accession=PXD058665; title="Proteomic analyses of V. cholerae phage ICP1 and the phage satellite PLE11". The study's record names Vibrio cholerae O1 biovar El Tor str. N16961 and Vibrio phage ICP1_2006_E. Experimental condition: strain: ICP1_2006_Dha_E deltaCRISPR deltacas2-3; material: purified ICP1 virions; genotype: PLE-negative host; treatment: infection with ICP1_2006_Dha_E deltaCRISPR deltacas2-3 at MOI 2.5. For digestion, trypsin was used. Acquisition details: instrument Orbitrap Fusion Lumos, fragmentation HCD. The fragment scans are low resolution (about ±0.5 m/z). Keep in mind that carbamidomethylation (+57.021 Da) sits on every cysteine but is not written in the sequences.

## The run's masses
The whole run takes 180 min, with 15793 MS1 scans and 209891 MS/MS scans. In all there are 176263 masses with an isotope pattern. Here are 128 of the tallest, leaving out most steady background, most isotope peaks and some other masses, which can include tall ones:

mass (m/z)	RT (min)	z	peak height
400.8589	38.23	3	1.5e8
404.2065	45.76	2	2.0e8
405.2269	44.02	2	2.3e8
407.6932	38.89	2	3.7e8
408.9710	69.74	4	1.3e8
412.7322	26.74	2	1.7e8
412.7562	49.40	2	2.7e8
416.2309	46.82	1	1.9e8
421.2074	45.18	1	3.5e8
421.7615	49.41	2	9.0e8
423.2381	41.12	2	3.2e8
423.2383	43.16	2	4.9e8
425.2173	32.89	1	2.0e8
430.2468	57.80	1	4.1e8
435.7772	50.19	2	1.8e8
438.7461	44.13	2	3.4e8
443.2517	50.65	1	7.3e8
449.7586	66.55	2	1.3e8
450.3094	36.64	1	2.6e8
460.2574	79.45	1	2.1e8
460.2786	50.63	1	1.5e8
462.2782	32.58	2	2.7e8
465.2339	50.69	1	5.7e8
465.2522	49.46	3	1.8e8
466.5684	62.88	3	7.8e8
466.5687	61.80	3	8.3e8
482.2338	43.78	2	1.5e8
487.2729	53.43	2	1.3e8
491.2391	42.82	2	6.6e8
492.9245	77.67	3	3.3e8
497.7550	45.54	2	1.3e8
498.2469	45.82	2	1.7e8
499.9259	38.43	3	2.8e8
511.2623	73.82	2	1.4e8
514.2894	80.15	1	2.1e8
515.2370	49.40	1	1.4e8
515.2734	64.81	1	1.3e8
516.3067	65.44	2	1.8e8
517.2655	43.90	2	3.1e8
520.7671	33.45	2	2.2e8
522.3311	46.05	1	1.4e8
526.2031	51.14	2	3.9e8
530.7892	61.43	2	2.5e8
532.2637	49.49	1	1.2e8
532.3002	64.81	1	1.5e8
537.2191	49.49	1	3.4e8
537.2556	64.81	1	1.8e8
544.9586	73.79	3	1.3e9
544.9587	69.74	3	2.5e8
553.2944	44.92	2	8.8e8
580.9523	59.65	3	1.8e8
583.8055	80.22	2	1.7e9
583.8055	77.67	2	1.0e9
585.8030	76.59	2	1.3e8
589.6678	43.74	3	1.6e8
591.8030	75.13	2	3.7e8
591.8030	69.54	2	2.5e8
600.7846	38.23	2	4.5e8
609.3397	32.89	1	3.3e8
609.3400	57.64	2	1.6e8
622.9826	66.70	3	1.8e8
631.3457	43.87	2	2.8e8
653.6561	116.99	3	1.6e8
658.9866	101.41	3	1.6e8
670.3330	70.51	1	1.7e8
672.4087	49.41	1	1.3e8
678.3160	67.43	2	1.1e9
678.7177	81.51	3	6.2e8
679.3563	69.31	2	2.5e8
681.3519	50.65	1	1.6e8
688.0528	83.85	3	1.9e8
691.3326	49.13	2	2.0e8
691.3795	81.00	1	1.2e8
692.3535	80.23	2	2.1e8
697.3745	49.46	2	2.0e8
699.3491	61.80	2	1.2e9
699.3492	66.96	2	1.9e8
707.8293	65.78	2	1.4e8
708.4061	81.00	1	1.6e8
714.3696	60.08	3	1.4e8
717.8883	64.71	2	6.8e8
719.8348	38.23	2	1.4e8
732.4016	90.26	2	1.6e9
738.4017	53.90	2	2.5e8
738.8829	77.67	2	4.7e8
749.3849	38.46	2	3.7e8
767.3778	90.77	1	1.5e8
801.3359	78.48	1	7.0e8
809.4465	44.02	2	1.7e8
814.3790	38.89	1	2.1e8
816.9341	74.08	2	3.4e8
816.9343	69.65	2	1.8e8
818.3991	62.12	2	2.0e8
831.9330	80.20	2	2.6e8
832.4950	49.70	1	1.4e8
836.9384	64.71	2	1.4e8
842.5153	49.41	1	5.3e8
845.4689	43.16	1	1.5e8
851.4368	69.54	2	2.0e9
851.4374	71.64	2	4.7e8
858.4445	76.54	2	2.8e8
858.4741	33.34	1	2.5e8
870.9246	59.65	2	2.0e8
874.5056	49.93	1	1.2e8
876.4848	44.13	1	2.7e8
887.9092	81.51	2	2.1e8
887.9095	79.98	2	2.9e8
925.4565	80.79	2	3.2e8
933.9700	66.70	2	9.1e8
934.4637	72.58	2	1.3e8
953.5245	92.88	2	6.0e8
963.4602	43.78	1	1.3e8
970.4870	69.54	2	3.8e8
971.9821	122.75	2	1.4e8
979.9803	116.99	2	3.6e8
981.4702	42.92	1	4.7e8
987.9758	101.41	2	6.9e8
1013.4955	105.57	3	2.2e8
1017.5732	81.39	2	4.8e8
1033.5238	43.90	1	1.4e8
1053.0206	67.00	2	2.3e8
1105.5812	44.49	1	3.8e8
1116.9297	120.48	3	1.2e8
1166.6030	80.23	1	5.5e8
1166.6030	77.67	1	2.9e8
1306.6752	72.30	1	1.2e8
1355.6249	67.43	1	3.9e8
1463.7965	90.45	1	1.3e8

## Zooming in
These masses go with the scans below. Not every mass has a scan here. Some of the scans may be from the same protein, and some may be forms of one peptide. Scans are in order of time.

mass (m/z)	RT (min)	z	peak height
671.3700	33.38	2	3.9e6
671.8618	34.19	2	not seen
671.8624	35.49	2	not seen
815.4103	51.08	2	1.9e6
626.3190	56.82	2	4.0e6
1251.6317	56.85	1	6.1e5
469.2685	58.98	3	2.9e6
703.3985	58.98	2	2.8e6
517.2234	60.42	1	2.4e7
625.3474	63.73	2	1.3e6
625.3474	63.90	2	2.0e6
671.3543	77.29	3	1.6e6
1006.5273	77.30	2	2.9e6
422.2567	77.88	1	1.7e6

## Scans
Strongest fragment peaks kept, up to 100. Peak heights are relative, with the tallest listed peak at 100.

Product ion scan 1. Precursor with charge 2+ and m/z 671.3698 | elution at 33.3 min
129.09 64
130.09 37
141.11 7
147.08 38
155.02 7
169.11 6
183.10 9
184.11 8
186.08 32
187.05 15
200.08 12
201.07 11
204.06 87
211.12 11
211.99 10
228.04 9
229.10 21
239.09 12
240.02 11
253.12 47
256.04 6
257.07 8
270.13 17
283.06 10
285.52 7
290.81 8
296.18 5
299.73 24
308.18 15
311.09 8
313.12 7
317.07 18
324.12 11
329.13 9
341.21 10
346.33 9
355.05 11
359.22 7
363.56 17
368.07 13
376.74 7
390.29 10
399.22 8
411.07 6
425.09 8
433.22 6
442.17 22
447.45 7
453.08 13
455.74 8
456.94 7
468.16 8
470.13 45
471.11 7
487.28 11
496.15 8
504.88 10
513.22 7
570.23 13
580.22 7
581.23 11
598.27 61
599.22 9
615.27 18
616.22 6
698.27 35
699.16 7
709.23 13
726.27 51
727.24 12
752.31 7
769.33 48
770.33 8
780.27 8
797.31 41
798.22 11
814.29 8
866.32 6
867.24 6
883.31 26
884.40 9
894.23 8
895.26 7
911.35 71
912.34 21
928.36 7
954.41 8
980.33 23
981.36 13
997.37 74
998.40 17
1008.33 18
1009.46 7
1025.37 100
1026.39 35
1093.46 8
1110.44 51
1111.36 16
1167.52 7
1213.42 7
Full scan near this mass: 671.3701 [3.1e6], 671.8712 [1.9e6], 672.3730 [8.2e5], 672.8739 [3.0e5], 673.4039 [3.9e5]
Proposed sequence: LRAEQQANNIGK (99%)
From: Uncharacterized protein ORF81 (ORF81, F1D1A3, Vibrio phage ICP1)
Peak assignments: 1025.37 (b9); 204.06 (y2); 911.35 (b8); 129.09 (y1-H2O); 598.27 (b5); 726.27 (b6); 253.12 (b2-NH3); 470.13 (b4); 797.31 (b7); 147.08 (y1); 1026.39 (b9 isotope); 186.08 (y2-H2O); 442.17 (a4); 912.34 (b8 isotope); 1008.33 (b9-NH3); 317.07 (y3); 270.13 (b2); 570.23 (a5); 453.08 (b4-NH3); 709.23 (b6-NH3); 324.12 (b3-NH3); 798.22 (b7 isotope); 581.23 (b5-NH3); 341.21 (b3); 399.22 (b7 2+); 780.27 (b7-NH3); 471.11 (b4 isotope); 1167.52 (a11); 1009.46 (b9-NH3 isotope); 580.22 (b5-H2O); 313.12 (a3)

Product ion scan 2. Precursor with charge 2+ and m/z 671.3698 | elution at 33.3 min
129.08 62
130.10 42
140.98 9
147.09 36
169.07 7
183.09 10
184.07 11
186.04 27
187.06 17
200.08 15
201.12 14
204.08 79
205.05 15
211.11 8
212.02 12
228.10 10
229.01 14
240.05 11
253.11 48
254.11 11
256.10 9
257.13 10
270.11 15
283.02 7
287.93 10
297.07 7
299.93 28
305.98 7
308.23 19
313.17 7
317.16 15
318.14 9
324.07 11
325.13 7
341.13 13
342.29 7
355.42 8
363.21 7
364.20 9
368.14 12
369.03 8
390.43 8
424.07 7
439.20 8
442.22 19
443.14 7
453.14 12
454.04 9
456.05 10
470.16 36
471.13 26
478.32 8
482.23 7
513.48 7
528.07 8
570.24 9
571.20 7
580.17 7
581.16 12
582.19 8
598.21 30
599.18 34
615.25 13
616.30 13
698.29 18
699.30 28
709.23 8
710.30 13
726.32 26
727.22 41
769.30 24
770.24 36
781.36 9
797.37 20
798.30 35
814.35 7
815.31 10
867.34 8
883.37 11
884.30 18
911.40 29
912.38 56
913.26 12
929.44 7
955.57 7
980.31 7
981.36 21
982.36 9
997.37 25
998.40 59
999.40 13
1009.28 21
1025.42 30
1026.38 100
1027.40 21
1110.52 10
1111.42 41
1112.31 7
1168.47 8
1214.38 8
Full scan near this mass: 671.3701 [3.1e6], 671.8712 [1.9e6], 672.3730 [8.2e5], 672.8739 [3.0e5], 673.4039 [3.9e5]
Same precursor as scan 1 and at about the same time. Recurring here: scan 1's b5, b6, b7, b8, b9, y1, y2 and y3.
Proposed sequence: LRAEQQANNIGK (99%)
From: Uncharacterized protein ORF81 (ORF81, F1D1A3, Vibrio phage ICP1)
Peak assignments: 204.08 (y2); 129.08 (y1-H2O); 253.11 (b2-NH3); 470.16 (b4); 147.09 (y1); 598.21 (b5); 1025.42 (b9); 911.40 (b8); 186.04 (y2-H2O); 726.32 (b6); 797.37 (b7); 442.22 (a4); 698.29 (a6); 270.11 (b2); 317.16 (y3); 616.30 (y6); 341.13 (b3); 581.16 (b5-NH3); 453.14 (b4-NH3); 324.07 (b3-NH3); 883.37 (a8); 1110.52 (a10); 570.24 (a5); 709.23 (b6-NH3); 580.17 (b5-H2O); 313.17 (a3)

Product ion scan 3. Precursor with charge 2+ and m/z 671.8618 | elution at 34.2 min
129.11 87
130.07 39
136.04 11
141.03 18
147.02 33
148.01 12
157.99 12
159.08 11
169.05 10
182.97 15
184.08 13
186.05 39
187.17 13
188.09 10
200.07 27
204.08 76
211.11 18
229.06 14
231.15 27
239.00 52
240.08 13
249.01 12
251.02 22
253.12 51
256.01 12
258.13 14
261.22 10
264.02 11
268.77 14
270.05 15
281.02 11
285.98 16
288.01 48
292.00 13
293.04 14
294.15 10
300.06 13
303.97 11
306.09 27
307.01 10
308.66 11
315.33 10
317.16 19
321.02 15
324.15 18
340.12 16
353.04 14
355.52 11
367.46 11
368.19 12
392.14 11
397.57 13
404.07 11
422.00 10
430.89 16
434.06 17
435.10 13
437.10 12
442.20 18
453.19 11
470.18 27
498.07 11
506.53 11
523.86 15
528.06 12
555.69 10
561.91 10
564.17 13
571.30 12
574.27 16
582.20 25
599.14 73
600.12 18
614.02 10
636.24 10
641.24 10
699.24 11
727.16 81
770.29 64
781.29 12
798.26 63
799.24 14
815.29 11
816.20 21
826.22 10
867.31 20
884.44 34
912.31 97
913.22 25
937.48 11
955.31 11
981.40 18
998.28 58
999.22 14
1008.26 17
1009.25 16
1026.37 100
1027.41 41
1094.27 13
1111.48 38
Against scan 1, the neutral mass is about 0.98 Da heavier. Recurring here: that scan's b2, b4, y1, y2 and y3.
Proposed sequence: LRAEQ(+0.98)QANNIGK (90%) / LRAEQQ(+0.98)ANNIGK (5%)
From: Uncharacterized protein ORF81 (ORF81, F1D1A3, Vibrio phage ICP1)
Peak assignments for the first candidate: 1026.37 (b9); 912.31 (b8); 727.16 (b6); 204.08 (y2); 599.14 (b5); 798.26 (b7); 253.12 (b2-NH3); 1027.41 (b9 isotope); 186.05 (y2-H2O); 147.02 (y1); 470.18 (b4); 582.20 (b5-NH3); 913.22 (b8 isotope); 317.16 (y3); 442.20 (a4); 600.12 (b5 isotope); 324.15 (b3-NH3); 270.05 (b2); 799.24 (b7 isotope); 300.06 (y3-NH3); 781.29 (b7-NH3); 437.10 (y8 2+); 453.19 (b4-NH3); 308.66 (y6 2+)

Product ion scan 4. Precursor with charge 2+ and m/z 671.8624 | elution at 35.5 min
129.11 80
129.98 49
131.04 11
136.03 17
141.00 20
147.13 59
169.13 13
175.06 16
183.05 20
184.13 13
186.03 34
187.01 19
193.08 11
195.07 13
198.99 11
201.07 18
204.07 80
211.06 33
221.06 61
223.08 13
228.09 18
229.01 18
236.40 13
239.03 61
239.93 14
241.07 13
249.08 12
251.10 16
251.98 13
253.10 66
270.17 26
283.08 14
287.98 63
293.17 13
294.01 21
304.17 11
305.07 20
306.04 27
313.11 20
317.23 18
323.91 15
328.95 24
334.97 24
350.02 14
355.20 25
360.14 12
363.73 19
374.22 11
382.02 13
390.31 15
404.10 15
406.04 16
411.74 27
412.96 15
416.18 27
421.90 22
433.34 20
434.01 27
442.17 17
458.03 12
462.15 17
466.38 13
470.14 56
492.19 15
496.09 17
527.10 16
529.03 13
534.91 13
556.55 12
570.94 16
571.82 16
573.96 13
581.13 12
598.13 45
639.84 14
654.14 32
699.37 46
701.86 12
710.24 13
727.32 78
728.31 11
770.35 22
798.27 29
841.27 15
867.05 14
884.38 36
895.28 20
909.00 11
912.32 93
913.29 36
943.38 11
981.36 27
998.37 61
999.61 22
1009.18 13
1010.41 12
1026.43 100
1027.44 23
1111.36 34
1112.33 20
Same precursor as scan 3. A modification may sit on another residue here, which would move the fragments between the two sites. The peaks in common include scan 3's b4, b6, b7, b8, b9, y1, y2 and y3.
Proposed sequence: LRAEQQ(+0.98)ANNIGK (70%) / LRAEQQAN(+0.98)NIGK (20%)
From: Uncharacterized protein ORF81 (ORF81, F1D1A3, Vibrio phage ICP1)
Peak assignments for the first candidate: 1026.43 (b9); 912.32 (b8); 129.11 (y1-H2O); 204.07 (y2); 727.32 (b6); 253.10 (b2-NH3); 147.13 (y1); 470.14 (b4); 598.13 (b5); 913.29 (b8 isotope); 186.03 (y2-H2O); 798.27 (b7); 270.17 (b2); 1027.44 (b9 isotope); 313.11 (a3); 317.23 (y3); 442.17 (a4); 710.24 (b6-NH3); 581.13 (b5-NH3)

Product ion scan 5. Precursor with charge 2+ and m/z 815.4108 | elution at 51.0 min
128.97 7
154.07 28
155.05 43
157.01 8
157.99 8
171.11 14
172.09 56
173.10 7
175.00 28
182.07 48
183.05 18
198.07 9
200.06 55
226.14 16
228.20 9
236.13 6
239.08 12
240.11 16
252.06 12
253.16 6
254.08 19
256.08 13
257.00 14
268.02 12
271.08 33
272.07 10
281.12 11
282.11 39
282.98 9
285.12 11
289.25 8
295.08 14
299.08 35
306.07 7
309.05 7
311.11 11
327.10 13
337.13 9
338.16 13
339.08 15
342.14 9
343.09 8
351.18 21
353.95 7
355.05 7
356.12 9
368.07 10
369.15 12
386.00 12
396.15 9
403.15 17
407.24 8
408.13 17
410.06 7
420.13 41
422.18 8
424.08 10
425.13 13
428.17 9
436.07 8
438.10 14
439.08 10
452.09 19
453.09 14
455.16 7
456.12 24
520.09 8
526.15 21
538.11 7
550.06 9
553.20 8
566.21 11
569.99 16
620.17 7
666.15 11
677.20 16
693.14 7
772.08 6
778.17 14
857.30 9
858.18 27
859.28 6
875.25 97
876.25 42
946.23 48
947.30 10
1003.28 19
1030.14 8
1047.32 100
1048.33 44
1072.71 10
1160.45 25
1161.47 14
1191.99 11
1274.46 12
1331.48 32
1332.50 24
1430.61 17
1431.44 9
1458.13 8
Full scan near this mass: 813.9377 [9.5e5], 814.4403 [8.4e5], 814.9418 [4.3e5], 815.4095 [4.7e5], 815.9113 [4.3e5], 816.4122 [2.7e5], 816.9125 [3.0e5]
Proposed sequence: QAVGNITAPTGAENMR (99%)
From: Uncharacterized protein ORF81 (ORF81, F1D1A3, Vibrio phage ICP1)
Peak assignments: 1047.32 (y10); 875.25 (y8); 172.09 (a2); 200.06 (b2); 182.07 (b2-H2O); 946.23 (y9); 1048.33 (y10 isotope); 876.25 (y8 isotope); 420.13 (y3); 282.11 (b3-NH3); 299.08 (b3); 271.08 (a3); 1331.48 (y13); 175.00 (y1); 1160.45 (y11); 1332.50 (y13 isotope); 452.09 (b5-H2O); 1430.61 (y14); 677.20 (y6); 339.08 (b4-NH3); 1161.47 (y11 isotope); 438.10 (y8 2+); 778.17 (y7); 338.16 (b4-H2O); 1274.46 (y12); 281.12 (b3-H2O); 566.21 (b6-NH3); 666.15 (b7-H2O or y13 2+); 947.30 (y9 isotope); 356.12 (b4); 1431.44 (y14 isotope); 857.30 (y8-H2O); 157.99 (y1-NH3); 157.01 (y1-H2O); 306.07 (y2); 620.17 (y5)

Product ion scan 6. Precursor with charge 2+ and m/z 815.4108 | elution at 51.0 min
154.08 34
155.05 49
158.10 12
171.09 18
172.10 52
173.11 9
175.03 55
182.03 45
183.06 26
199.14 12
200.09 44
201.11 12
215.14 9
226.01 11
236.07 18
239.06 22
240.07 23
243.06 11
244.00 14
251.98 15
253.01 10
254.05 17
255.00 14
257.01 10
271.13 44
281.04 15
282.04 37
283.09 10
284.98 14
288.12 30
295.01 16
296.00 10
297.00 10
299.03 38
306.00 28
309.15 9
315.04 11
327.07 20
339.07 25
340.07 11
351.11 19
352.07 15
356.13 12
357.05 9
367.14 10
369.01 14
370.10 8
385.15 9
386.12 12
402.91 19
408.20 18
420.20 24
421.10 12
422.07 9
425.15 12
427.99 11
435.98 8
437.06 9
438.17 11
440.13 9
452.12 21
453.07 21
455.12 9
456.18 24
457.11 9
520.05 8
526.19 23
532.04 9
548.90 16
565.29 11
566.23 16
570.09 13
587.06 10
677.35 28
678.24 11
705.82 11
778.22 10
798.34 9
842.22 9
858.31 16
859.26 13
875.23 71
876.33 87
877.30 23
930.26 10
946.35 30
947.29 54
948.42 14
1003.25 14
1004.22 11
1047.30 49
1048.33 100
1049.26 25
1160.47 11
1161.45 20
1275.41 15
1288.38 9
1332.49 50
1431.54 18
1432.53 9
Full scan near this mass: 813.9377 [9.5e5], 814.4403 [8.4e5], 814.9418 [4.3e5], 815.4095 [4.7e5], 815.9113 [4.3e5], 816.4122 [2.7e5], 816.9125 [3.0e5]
Same precursor as scan 5 and at about the same time. The peaks in common include that scan's y3, y6, y7, y8, y8 2+, y9, y10 and y11.
Proposed sequence: QAVGNITAPTGAENMR (99%)
From: Uncharacterized protein ORF81 (ORF81, F1D1A3, Vibrio phage ICP1)
Peak assignments: 875.23 (y8); 175.03 (y1); 172.10 (a2); 1047.30 (y10); 182.03 (b2-H2O); 200.09 (b2); 271.13 (a3); 299.03 (b3); 282.04 (b3-NH3); 288.12 (y2-H2O); 946.35 (y9); 306.00 (y2); 677.35 (y6); 339.07 (b4-NH3); 420.20 (y3); 453.07 (b5-NH3); 452.12 (b5-H2O); 566.23 (b6-NH3); 858.31 (y8-NH3); 281.04 (b3-H2O); 356.13 (b4); 438.17 (y8 2+); 565.29 (b6-H2O); 678.24 (y6 isotope); 1160.47 (y11); 778.22 (y7)

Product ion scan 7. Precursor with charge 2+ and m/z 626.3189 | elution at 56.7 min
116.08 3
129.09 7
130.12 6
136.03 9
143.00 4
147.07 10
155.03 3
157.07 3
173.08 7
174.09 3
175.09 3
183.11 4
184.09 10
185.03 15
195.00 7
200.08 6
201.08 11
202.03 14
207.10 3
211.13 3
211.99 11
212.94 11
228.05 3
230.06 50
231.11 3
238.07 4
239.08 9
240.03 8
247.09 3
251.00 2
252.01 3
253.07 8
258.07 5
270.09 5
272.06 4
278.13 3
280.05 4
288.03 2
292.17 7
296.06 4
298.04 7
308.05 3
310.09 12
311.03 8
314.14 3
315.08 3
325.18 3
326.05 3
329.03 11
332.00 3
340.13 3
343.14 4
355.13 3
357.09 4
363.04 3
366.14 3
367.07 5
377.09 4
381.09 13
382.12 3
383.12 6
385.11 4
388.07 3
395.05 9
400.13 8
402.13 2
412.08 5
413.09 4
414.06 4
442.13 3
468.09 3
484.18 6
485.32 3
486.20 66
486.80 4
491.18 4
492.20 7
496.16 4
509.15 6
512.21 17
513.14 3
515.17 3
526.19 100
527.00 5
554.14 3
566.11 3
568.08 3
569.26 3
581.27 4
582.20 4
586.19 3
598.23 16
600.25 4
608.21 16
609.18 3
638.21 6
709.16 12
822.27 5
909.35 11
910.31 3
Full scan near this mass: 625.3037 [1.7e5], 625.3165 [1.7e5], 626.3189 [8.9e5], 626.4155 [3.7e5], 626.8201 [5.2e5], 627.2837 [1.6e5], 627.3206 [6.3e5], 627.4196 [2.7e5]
Proposed sequence: DNLSLAEQAYK (99%)
From: Uncharacterized protein ORF81 (ORF81, F1D1A3, Vibrio phage ICP1)
Peak assignments: 526.19 (b5-NH3); 230.06 (b2); 512.21 (y9 2+); 202.03 (a2); 381.09 (y3); 310.09 (y2); 709.16 (y6); 212.94 (b2-NH3); 909.35 (y8); 211.99 (b2-H2O); 147.07 (y1); 136.03 (immonium Y); 492.20 (y4-NH3); 638.21 (y5); 509.15 (y4); 822.27 (y7); 412.08 (b4-H2O); 527.00 (b5-NH3 isotope); 491.18 (y4-H2O); 343.14 (b3); 382.12 (y3 isotope); 326.05 (b3-NH3); 910.31 (y8 isotope); 402.13 (a4)

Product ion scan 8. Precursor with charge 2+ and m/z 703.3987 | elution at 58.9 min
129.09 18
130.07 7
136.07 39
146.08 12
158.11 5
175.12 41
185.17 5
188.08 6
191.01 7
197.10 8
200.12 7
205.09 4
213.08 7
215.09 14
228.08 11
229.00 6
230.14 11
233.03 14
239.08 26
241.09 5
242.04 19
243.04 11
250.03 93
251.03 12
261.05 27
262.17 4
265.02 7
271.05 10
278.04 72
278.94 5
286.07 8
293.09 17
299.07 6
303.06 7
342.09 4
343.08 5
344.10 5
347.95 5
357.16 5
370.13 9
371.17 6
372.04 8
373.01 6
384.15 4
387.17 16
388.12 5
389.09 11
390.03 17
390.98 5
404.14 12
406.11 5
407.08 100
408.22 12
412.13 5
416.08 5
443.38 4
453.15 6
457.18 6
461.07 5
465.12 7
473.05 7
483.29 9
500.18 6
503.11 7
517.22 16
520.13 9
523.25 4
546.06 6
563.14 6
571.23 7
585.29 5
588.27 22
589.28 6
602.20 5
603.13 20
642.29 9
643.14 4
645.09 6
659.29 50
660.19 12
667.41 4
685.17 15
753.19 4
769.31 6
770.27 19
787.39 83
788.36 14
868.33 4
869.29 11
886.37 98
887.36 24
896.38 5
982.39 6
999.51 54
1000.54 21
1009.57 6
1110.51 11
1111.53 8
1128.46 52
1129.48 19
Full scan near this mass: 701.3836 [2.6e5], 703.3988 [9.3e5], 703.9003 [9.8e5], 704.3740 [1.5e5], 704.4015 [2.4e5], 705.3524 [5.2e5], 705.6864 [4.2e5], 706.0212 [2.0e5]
Proposed sequence: NYEIVQAAITKR (99%)
From: Uncharacterized protein ORF81 (ORF81, F1D1A3, Vibrio phage ICP1)
Peak assignments: 407.08 (b3); 886.37 (y8); 250.03 (a2); 787.39 (y7); 278.04 (b2); 999.51 (y9); 1128.46 (y10); 659.29 (y6); 175.12 (y1); 136.07 (immonium Y); 261.05 (b2-NH3); 887.36 (y8 isotope); 588.27 (y5); 1000.54 (y9 isotope); 1129.48 (y10 isotope); 390.03 (b3-NH3); 387.17 (y3-NH3); 517.22 (y4); 788.36 (y7 isotope); 660.19 (y6 isotope); 404.14 (y3); 408.22 (b3 isotope); 1110.51 (y10-H2O); 389.09 (b3-H2O); 642.29 (y6-NH3); 520.13 (b4); 286.07 (y2-NH3); 303.06 (y2); 571.23 (y5-NH3); 503.11 (b4-NH3); 769.31 (y7-H2O); 589.28 (y5 isotope); 390.98 (b3-NH3 isotope); 388.12 (y3-NH3 isotope); 602.20 (b5-NH3); 643.14 (y6-NH3 isotope); 868.33 (y8-H2O)

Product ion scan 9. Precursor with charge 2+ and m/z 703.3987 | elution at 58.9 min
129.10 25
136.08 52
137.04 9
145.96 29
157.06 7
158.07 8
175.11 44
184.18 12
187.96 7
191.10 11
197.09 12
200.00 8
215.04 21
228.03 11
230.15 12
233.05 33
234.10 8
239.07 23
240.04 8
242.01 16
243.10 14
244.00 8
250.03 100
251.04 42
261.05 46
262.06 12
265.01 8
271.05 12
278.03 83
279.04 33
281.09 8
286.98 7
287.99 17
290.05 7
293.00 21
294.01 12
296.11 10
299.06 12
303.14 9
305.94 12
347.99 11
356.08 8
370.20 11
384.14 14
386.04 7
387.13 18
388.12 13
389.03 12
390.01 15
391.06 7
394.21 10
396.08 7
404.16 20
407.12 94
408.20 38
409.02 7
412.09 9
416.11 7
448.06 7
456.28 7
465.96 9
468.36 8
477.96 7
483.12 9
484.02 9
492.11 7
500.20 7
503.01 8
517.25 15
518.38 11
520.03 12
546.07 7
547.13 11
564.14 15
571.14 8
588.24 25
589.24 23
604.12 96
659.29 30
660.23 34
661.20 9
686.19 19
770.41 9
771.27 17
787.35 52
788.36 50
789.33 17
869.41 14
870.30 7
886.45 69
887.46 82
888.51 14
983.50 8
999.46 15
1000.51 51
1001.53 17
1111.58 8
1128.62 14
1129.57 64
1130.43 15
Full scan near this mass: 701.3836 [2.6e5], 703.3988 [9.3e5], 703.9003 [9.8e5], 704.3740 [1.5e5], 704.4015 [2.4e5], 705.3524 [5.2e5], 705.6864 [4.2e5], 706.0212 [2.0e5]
The same precursor as scan 8 and at about the same time. Shared peaks include scan 8's y3, y4, y5, y6, y7, y8, y9 and y10.
Proposed sequence: NYEIVQAAITKR (99%)
From: Uncharacterized protein ORF81 (ORF81, F1D1A3, Vibrio phage ICP1)
Peak assignments: 250.03 (a2); 407.12 (b3); 278.03 (b2); 886.45 (y8); 787.35 (y7); 136.08 (immonium Y); 261.05 (b2-NH3); 175.11 (y1); 659.29 (y6); 588.24 (y5); 404.16 (y3); 387.13 (y3-NH3); 517.25 (y4); 999.46 (y9); 390.01 (b3-NH3); 1128.62 (y10); 869.41 (y8-NH3); 520.03 (b4); 394.21 (y7 2+); 770.41 (y7-NH3); 303.14 (y2); 1111.58 (y10-NH3); 158.07 (y1-NH3); 492.11 (a4); 870.30 (y8-NH3 isotope); 157.06 (y1-H2O)

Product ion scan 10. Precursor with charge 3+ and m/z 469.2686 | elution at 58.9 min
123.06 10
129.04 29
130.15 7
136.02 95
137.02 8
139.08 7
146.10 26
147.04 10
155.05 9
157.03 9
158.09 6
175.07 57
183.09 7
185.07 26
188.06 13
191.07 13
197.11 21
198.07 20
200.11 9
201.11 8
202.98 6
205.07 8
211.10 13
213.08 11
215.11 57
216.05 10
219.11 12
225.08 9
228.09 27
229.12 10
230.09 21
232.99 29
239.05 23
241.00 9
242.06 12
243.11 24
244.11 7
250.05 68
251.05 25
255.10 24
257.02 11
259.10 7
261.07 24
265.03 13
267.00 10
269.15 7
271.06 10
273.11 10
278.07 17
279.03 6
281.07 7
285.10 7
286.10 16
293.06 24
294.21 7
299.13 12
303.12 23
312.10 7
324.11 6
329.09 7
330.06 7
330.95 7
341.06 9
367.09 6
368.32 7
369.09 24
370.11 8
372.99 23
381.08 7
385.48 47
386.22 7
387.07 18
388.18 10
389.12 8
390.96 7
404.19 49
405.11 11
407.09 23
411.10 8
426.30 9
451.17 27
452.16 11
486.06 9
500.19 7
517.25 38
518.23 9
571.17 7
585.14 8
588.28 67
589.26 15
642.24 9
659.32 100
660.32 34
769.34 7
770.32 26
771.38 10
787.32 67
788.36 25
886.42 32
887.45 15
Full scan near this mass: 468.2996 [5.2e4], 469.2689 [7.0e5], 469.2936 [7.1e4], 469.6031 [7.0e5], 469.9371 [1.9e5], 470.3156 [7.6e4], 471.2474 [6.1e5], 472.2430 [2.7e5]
The same neutral mass as scan 8, in a different charge state and at about the same time. The peaks in common include scan 8's y1, y2, y3, y4, y5, y6, y7 and y8.
Proposed sequence: NYEIVQAAITKR (99%)
From: Uncharacterized protein ORF81 (ORF81, F1D1A3, Vibrio phage ICP1)
Peak assignments: 659.32 (y6); 136.02 (immonium Y); 250.05 (a2); 588.28 (y5); 787.32 (y7); 175.07 (y1); 404.19 (y3); 517.25 (y4); 660.32 (y6 isotope); 886.42 (y8); 788.36 (y7 isotope); 407.09 (b3); 303.12 (y2); 278.07 (b2); 286.10 (y2-NH3); 589.26 (y5 isotope); 887.45 (y8 isotope); 405.11 (y3 isotope); 518.23 (y4 isotope); 157.03 (y1-H2O); 330.06 (y6 2+); 259.10 (y4 2+); 769.34 (y7-H2O); 285.10 (y2-H2O)

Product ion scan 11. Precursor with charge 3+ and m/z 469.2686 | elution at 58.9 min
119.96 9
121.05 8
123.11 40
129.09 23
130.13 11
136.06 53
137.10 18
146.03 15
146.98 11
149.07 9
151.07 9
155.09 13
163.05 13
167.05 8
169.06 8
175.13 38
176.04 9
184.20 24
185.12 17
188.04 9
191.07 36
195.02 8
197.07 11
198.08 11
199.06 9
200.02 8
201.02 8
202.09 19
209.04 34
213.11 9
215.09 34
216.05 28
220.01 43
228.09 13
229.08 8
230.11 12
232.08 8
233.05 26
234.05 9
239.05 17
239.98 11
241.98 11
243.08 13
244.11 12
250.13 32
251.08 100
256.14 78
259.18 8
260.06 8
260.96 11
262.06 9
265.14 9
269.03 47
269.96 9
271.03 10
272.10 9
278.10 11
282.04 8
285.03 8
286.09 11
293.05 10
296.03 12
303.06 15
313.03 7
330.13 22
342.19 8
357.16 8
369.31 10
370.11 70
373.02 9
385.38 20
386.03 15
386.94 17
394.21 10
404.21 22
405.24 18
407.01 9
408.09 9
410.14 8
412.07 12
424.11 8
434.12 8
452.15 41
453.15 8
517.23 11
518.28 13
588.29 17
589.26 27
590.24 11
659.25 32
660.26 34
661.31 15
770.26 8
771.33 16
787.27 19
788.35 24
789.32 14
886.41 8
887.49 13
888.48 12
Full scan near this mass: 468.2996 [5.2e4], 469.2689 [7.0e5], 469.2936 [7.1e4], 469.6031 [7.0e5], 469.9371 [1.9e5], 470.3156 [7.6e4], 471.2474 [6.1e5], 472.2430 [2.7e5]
Same precursor as scan 10 and at about the same time. Shared peaks include scan 10's y1, y2, y3, y4, y5, y6, y6 2+ and y8.
Proposed sequence: NYEIVQAAITKR (99%)
From: Uncharacterized protein ORF81 (ORF81, F1D1A3, Vibrio phage ICP1)
Peak assignments: 136.06 (immonium Y); 175.13 (y1); 659.25 (y6); 250.13 (a2); 330.13 (y6 2+); 404.21 (y3); 588.29 (y5); 303.06 (y2); 517.23 (y4); 278.10 (b2); 394.21 (y7 2+); 407.01 (b3); 260.06 (b2-H2O); 886.41 (y8); 285.03 (y2-H2O)

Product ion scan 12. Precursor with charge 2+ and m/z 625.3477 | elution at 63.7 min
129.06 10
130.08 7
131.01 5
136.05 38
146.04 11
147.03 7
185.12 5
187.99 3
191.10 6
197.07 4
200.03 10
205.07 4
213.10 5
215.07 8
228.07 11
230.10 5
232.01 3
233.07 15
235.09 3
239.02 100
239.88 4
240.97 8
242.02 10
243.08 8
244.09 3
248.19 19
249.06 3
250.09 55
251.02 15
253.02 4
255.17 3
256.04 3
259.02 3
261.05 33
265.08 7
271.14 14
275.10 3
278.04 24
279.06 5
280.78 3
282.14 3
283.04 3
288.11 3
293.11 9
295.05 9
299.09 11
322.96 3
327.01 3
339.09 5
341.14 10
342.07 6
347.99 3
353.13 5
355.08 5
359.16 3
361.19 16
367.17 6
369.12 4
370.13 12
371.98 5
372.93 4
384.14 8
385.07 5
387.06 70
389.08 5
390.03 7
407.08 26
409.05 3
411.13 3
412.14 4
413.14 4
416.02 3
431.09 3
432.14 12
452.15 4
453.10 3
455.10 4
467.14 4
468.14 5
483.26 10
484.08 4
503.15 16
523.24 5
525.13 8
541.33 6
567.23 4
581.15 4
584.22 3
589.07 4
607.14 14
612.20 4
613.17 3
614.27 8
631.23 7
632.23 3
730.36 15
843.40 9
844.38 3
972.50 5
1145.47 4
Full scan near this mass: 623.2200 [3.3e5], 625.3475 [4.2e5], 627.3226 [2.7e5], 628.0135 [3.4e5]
Compared with scan 8, the neutral mass is about 156.10 Da lighter. Recurring here: that scan's b2 and b3. Moved by the same mass: that scan's y2 to 147.03 (y1 here), y3 to 248.19 (y2 here), y4 to 361.19 (y3 here), y5 to 432.14 (y4 here), y7 to 631.23 (y6 here).
Proposed sequence: NYEIVQAAITK (99%)
From: Uncharacterized protein ORF81 (ORF81, F1D1A3, Vibrio phage ICP1)
Peak assignments: 250.09 (a2); 136.05 (immonium Y); 261.05 (b2-NH3); 407.08 (b3); 278.04 (b2); 248.19 (y2); 503.15 (b4-NH3); 361.19 (y3); 730.36 (y7); 432.14 (y4); 129.06 (y1-H2O); 843.40 (y8); 614.27 (y6-NH3); 390.03 (b3-NH3); 147.03 (y1); 631.23 (y6); 972.50 (y9); 230.10 (y2-H2O); 389.08 (b3-H2O); 844.38 (y8 isotope); 632.23 (y6 isotope)

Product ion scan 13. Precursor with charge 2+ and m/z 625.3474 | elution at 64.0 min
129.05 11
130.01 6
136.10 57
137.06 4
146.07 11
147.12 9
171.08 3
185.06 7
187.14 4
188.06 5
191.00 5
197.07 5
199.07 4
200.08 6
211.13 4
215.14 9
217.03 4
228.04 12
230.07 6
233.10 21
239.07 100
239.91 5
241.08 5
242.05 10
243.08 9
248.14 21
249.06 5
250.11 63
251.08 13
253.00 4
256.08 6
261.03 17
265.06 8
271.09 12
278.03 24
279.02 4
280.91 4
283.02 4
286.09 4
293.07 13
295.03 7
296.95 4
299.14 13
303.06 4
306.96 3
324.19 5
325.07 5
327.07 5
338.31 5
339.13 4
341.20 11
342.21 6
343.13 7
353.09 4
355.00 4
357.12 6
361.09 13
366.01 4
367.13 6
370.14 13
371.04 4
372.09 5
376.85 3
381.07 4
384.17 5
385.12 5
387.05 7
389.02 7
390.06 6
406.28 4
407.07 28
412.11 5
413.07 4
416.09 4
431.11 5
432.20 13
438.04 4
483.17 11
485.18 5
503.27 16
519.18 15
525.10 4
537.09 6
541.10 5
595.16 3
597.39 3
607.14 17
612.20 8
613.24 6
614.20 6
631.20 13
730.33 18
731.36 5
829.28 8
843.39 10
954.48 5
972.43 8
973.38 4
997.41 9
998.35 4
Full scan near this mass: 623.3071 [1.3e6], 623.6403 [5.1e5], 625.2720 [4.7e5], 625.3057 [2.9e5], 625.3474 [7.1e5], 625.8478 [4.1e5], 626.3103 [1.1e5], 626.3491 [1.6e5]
Same precursor as scan 12 and at about the same time. Recurring here: scan 12's b3, y2, y3, y4, y6, y7, y8 and y9.
Proposed sequence: NYEIVQAAITK (99%)
From: Uncharacterized protein ORF81 (ORF81, F1D1A3, Vibrio phage ICP1)
Peak assignments: 250.11 (a2); 136.10 (immonium Y); 407.07 (b3); 278.03 (b2); 248.14 (y2); 730.33 (y7); 261.03 (b2-NH3); 503.27 (y5); 631.20 (y6); 361.09 (y3); 432.20 (y4); 129.05 (y1-H2O); 843.39 (y8); 972.43 (y9); 343.13 (y3-H2O); 389.02 (b3-H2O); 230.07 (y2-H2O); 954.48 (y9-H2O); 731.36 (y7 isotope); 973.38 (y9 isotope)

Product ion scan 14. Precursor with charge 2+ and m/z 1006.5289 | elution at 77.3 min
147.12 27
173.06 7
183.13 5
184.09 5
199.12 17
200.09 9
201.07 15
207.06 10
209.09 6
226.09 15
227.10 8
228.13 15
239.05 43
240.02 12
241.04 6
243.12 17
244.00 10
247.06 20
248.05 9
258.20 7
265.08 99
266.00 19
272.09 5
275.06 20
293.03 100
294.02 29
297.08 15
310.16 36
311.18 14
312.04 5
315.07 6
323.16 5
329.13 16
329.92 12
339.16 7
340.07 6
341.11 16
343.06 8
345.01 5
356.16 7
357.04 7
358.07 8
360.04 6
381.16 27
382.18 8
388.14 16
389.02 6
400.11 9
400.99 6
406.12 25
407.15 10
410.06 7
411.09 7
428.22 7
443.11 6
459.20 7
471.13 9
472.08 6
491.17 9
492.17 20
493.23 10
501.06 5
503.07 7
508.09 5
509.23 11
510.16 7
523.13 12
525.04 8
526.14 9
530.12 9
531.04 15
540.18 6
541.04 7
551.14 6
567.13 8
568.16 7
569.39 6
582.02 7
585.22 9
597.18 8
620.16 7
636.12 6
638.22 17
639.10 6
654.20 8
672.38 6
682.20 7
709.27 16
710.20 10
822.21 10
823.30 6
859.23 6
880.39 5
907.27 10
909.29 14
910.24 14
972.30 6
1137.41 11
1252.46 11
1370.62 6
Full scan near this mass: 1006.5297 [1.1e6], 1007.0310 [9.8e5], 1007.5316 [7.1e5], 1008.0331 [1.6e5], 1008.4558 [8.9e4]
Compared with scan 7, this peptide measures about 760.42 Da heavier. Shared peaks include scan 7's y1, y2, y3, y4, y5, y6 and y8.
Proposed sequence: EYLLNKDNLSLAEQAYK (99%)
From: Uncharacterized protein ORF81 (ORF81, F1D1A3, Vibrio phage ICP1)
Peak assignments: 293.03 (b2); 265.08 (a2); 310.16 (y2); 147.12 (y1); 381.16 (y3); 406.12 (b3); 492.17 (y4-NH3); 275.06 (b2-H2O); 638.22 (y5); 709.27 (y6); 388.14 (b3-H2O); 909.29 (y8); 509.23 (y4); 491.17 (y4-H2O or a4); 382.18 (y3 isotope); 620.16 (y5-H2O); 639.10 (y5 isotope)

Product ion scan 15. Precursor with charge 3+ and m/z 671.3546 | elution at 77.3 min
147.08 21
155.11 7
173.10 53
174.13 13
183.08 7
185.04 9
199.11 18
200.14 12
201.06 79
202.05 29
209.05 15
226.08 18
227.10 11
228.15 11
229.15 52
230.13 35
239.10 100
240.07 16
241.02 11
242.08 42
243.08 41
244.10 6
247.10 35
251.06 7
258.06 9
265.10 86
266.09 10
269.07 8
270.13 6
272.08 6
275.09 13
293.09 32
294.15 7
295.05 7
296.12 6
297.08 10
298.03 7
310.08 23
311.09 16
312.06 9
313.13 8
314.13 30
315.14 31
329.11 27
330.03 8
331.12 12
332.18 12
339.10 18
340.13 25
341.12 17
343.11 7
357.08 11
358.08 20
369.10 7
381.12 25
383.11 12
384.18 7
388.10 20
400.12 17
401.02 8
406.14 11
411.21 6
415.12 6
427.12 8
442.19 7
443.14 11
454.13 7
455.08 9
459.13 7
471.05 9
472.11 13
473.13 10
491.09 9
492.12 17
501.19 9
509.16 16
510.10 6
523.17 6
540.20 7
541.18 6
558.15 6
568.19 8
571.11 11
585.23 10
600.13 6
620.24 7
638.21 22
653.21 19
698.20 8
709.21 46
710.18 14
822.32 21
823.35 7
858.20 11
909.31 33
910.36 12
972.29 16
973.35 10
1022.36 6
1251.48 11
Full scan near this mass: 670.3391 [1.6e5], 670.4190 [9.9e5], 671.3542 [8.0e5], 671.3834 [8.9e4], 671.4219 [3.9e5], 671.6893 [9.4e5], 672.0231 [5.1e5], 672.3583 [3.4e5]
The same neutral mass as scan 14, at another charge and at about the same time. The peaks in common include that scan's b3, y1, y2, y3, y4, y5, y6 and y8.
Proposed sequence: EYLLNKDNLSLAEQAYK (99%)
From: Uncharacterized protein ORF81 (ORF81, F1D1A3, Vibrio phage ICP1)
Peak assignments: 265.10 (a2); 709.21 (y6); 909.31 (y8); 293.09 (b2); 381.12 (y3); 310.08 (y2); 638.21 (y5); 147.08 (y1); 822.32 (y7); 388.10 (b3-H2O); 492.12 (y4-NH3); 509.16 (y4); 710.18 (y6 isotope); 910.36 (y8 isotope); 406.14 (b3); 1251.48 (y11); 501.19 (b4-H2O); 823.35 (y7 isotope); 620.24 (y5-H2O); 1022.36 (y9); 510.10 (y4 isotope)

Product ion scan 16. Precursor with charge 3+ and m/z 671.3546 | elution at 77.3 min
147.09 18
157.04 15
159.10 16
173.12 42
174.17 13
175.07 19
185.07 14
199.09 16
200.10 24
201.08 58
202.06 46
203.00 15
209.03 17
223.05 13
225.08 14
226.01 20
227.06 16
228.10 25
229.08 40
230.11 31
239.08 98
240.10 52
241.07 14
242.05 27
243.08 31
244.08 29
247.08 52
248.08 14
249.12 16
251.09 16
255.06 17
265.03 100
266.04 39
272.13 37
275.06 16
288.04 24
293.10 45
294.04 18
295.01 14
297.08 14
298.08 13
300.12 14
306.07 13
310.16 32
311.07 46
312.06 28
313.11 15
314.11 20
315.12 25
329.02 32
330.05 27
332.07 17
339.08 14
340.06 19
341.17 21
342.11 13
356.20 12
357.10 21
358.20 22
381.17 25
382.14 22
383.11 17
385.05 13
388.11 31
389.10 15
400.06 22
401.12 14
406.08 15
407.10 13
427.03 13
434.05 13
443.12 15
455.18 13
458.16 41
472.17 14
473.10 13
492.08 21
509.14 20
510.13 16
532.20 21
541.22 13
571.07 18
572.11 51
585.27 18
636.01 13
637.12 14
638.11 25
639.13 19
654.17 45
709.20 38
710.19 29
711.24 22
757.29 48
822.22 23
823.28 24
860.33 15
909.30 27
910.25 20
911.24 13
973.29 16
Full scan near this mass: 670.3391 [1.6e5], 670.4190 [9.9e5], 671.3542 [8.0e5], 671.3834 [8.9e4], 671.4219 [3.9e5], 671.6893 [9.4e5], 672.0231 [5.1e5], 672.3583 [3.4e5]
The same precursor as scan 15 and at about the same time. Recurring here: that scan's b2, b3, y1, y2, y3, y4, y5 and y6.
Proposed sequence: EYLLNKDNLSLAEQAYK (99%)
From: Uncharacterized protein ORF81 (ORF81, F1D1A3, Vibrio phage ICP1)
Peak assignments: 265.03 (a2); 293.10 (b2); 709.20 (y6); 310.16 (y2); 638.11 (y5); 381.17 (y3); 509.14 (y4); 147.09 (y1); 406.08 (b3)

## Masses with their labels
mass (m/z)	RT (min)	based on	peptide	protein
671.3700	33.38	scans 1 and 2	LRAEQQANNIGK	ORF81
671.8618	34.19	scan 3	LRAEQ(+0.98)QANNIGK (site uncertain)	ORF81
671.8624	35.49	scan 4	LRAEQQ(+0.98)ANNIGK (site uncertain)	ORF81
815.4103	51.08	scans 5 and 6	QAVGNITAPTGAENMR	ORF81
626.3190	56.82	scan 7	DNLSLAEQAYK	ORF81
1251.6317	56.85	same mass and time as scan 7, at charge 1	DNLSLAEQAYK	ORF81
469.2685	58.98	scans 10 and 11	NYEIVQAAITKR	ORF81
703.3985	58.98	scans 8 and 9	NYEIVQAAITKR	ORF81
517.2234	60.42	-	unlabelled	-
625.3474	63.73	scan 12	NYEIVQAAITK	ORF81
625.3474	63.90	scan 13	NYEIVQAAITK	ORF81
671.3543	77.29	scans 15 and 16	EYLLNKDNLSLAEQAYK	ORF81
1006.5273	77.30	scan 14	EYLLNKDNLSLAEQAYK	ORF81
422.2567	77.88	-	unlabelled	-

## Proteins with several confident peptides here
- Scans 1, 2, 3, 4, 5, 6, 7, 8, 9, 10, 11, 12, 13, 14, 15 and 16: 6 peptides of Uncharacterized protein ORF81 (ORF81, F1D1A3, Vibrio phage ICP1). These scans cover residues 62-73, 93-104, 109-124 and 151-167 of its 342 residues.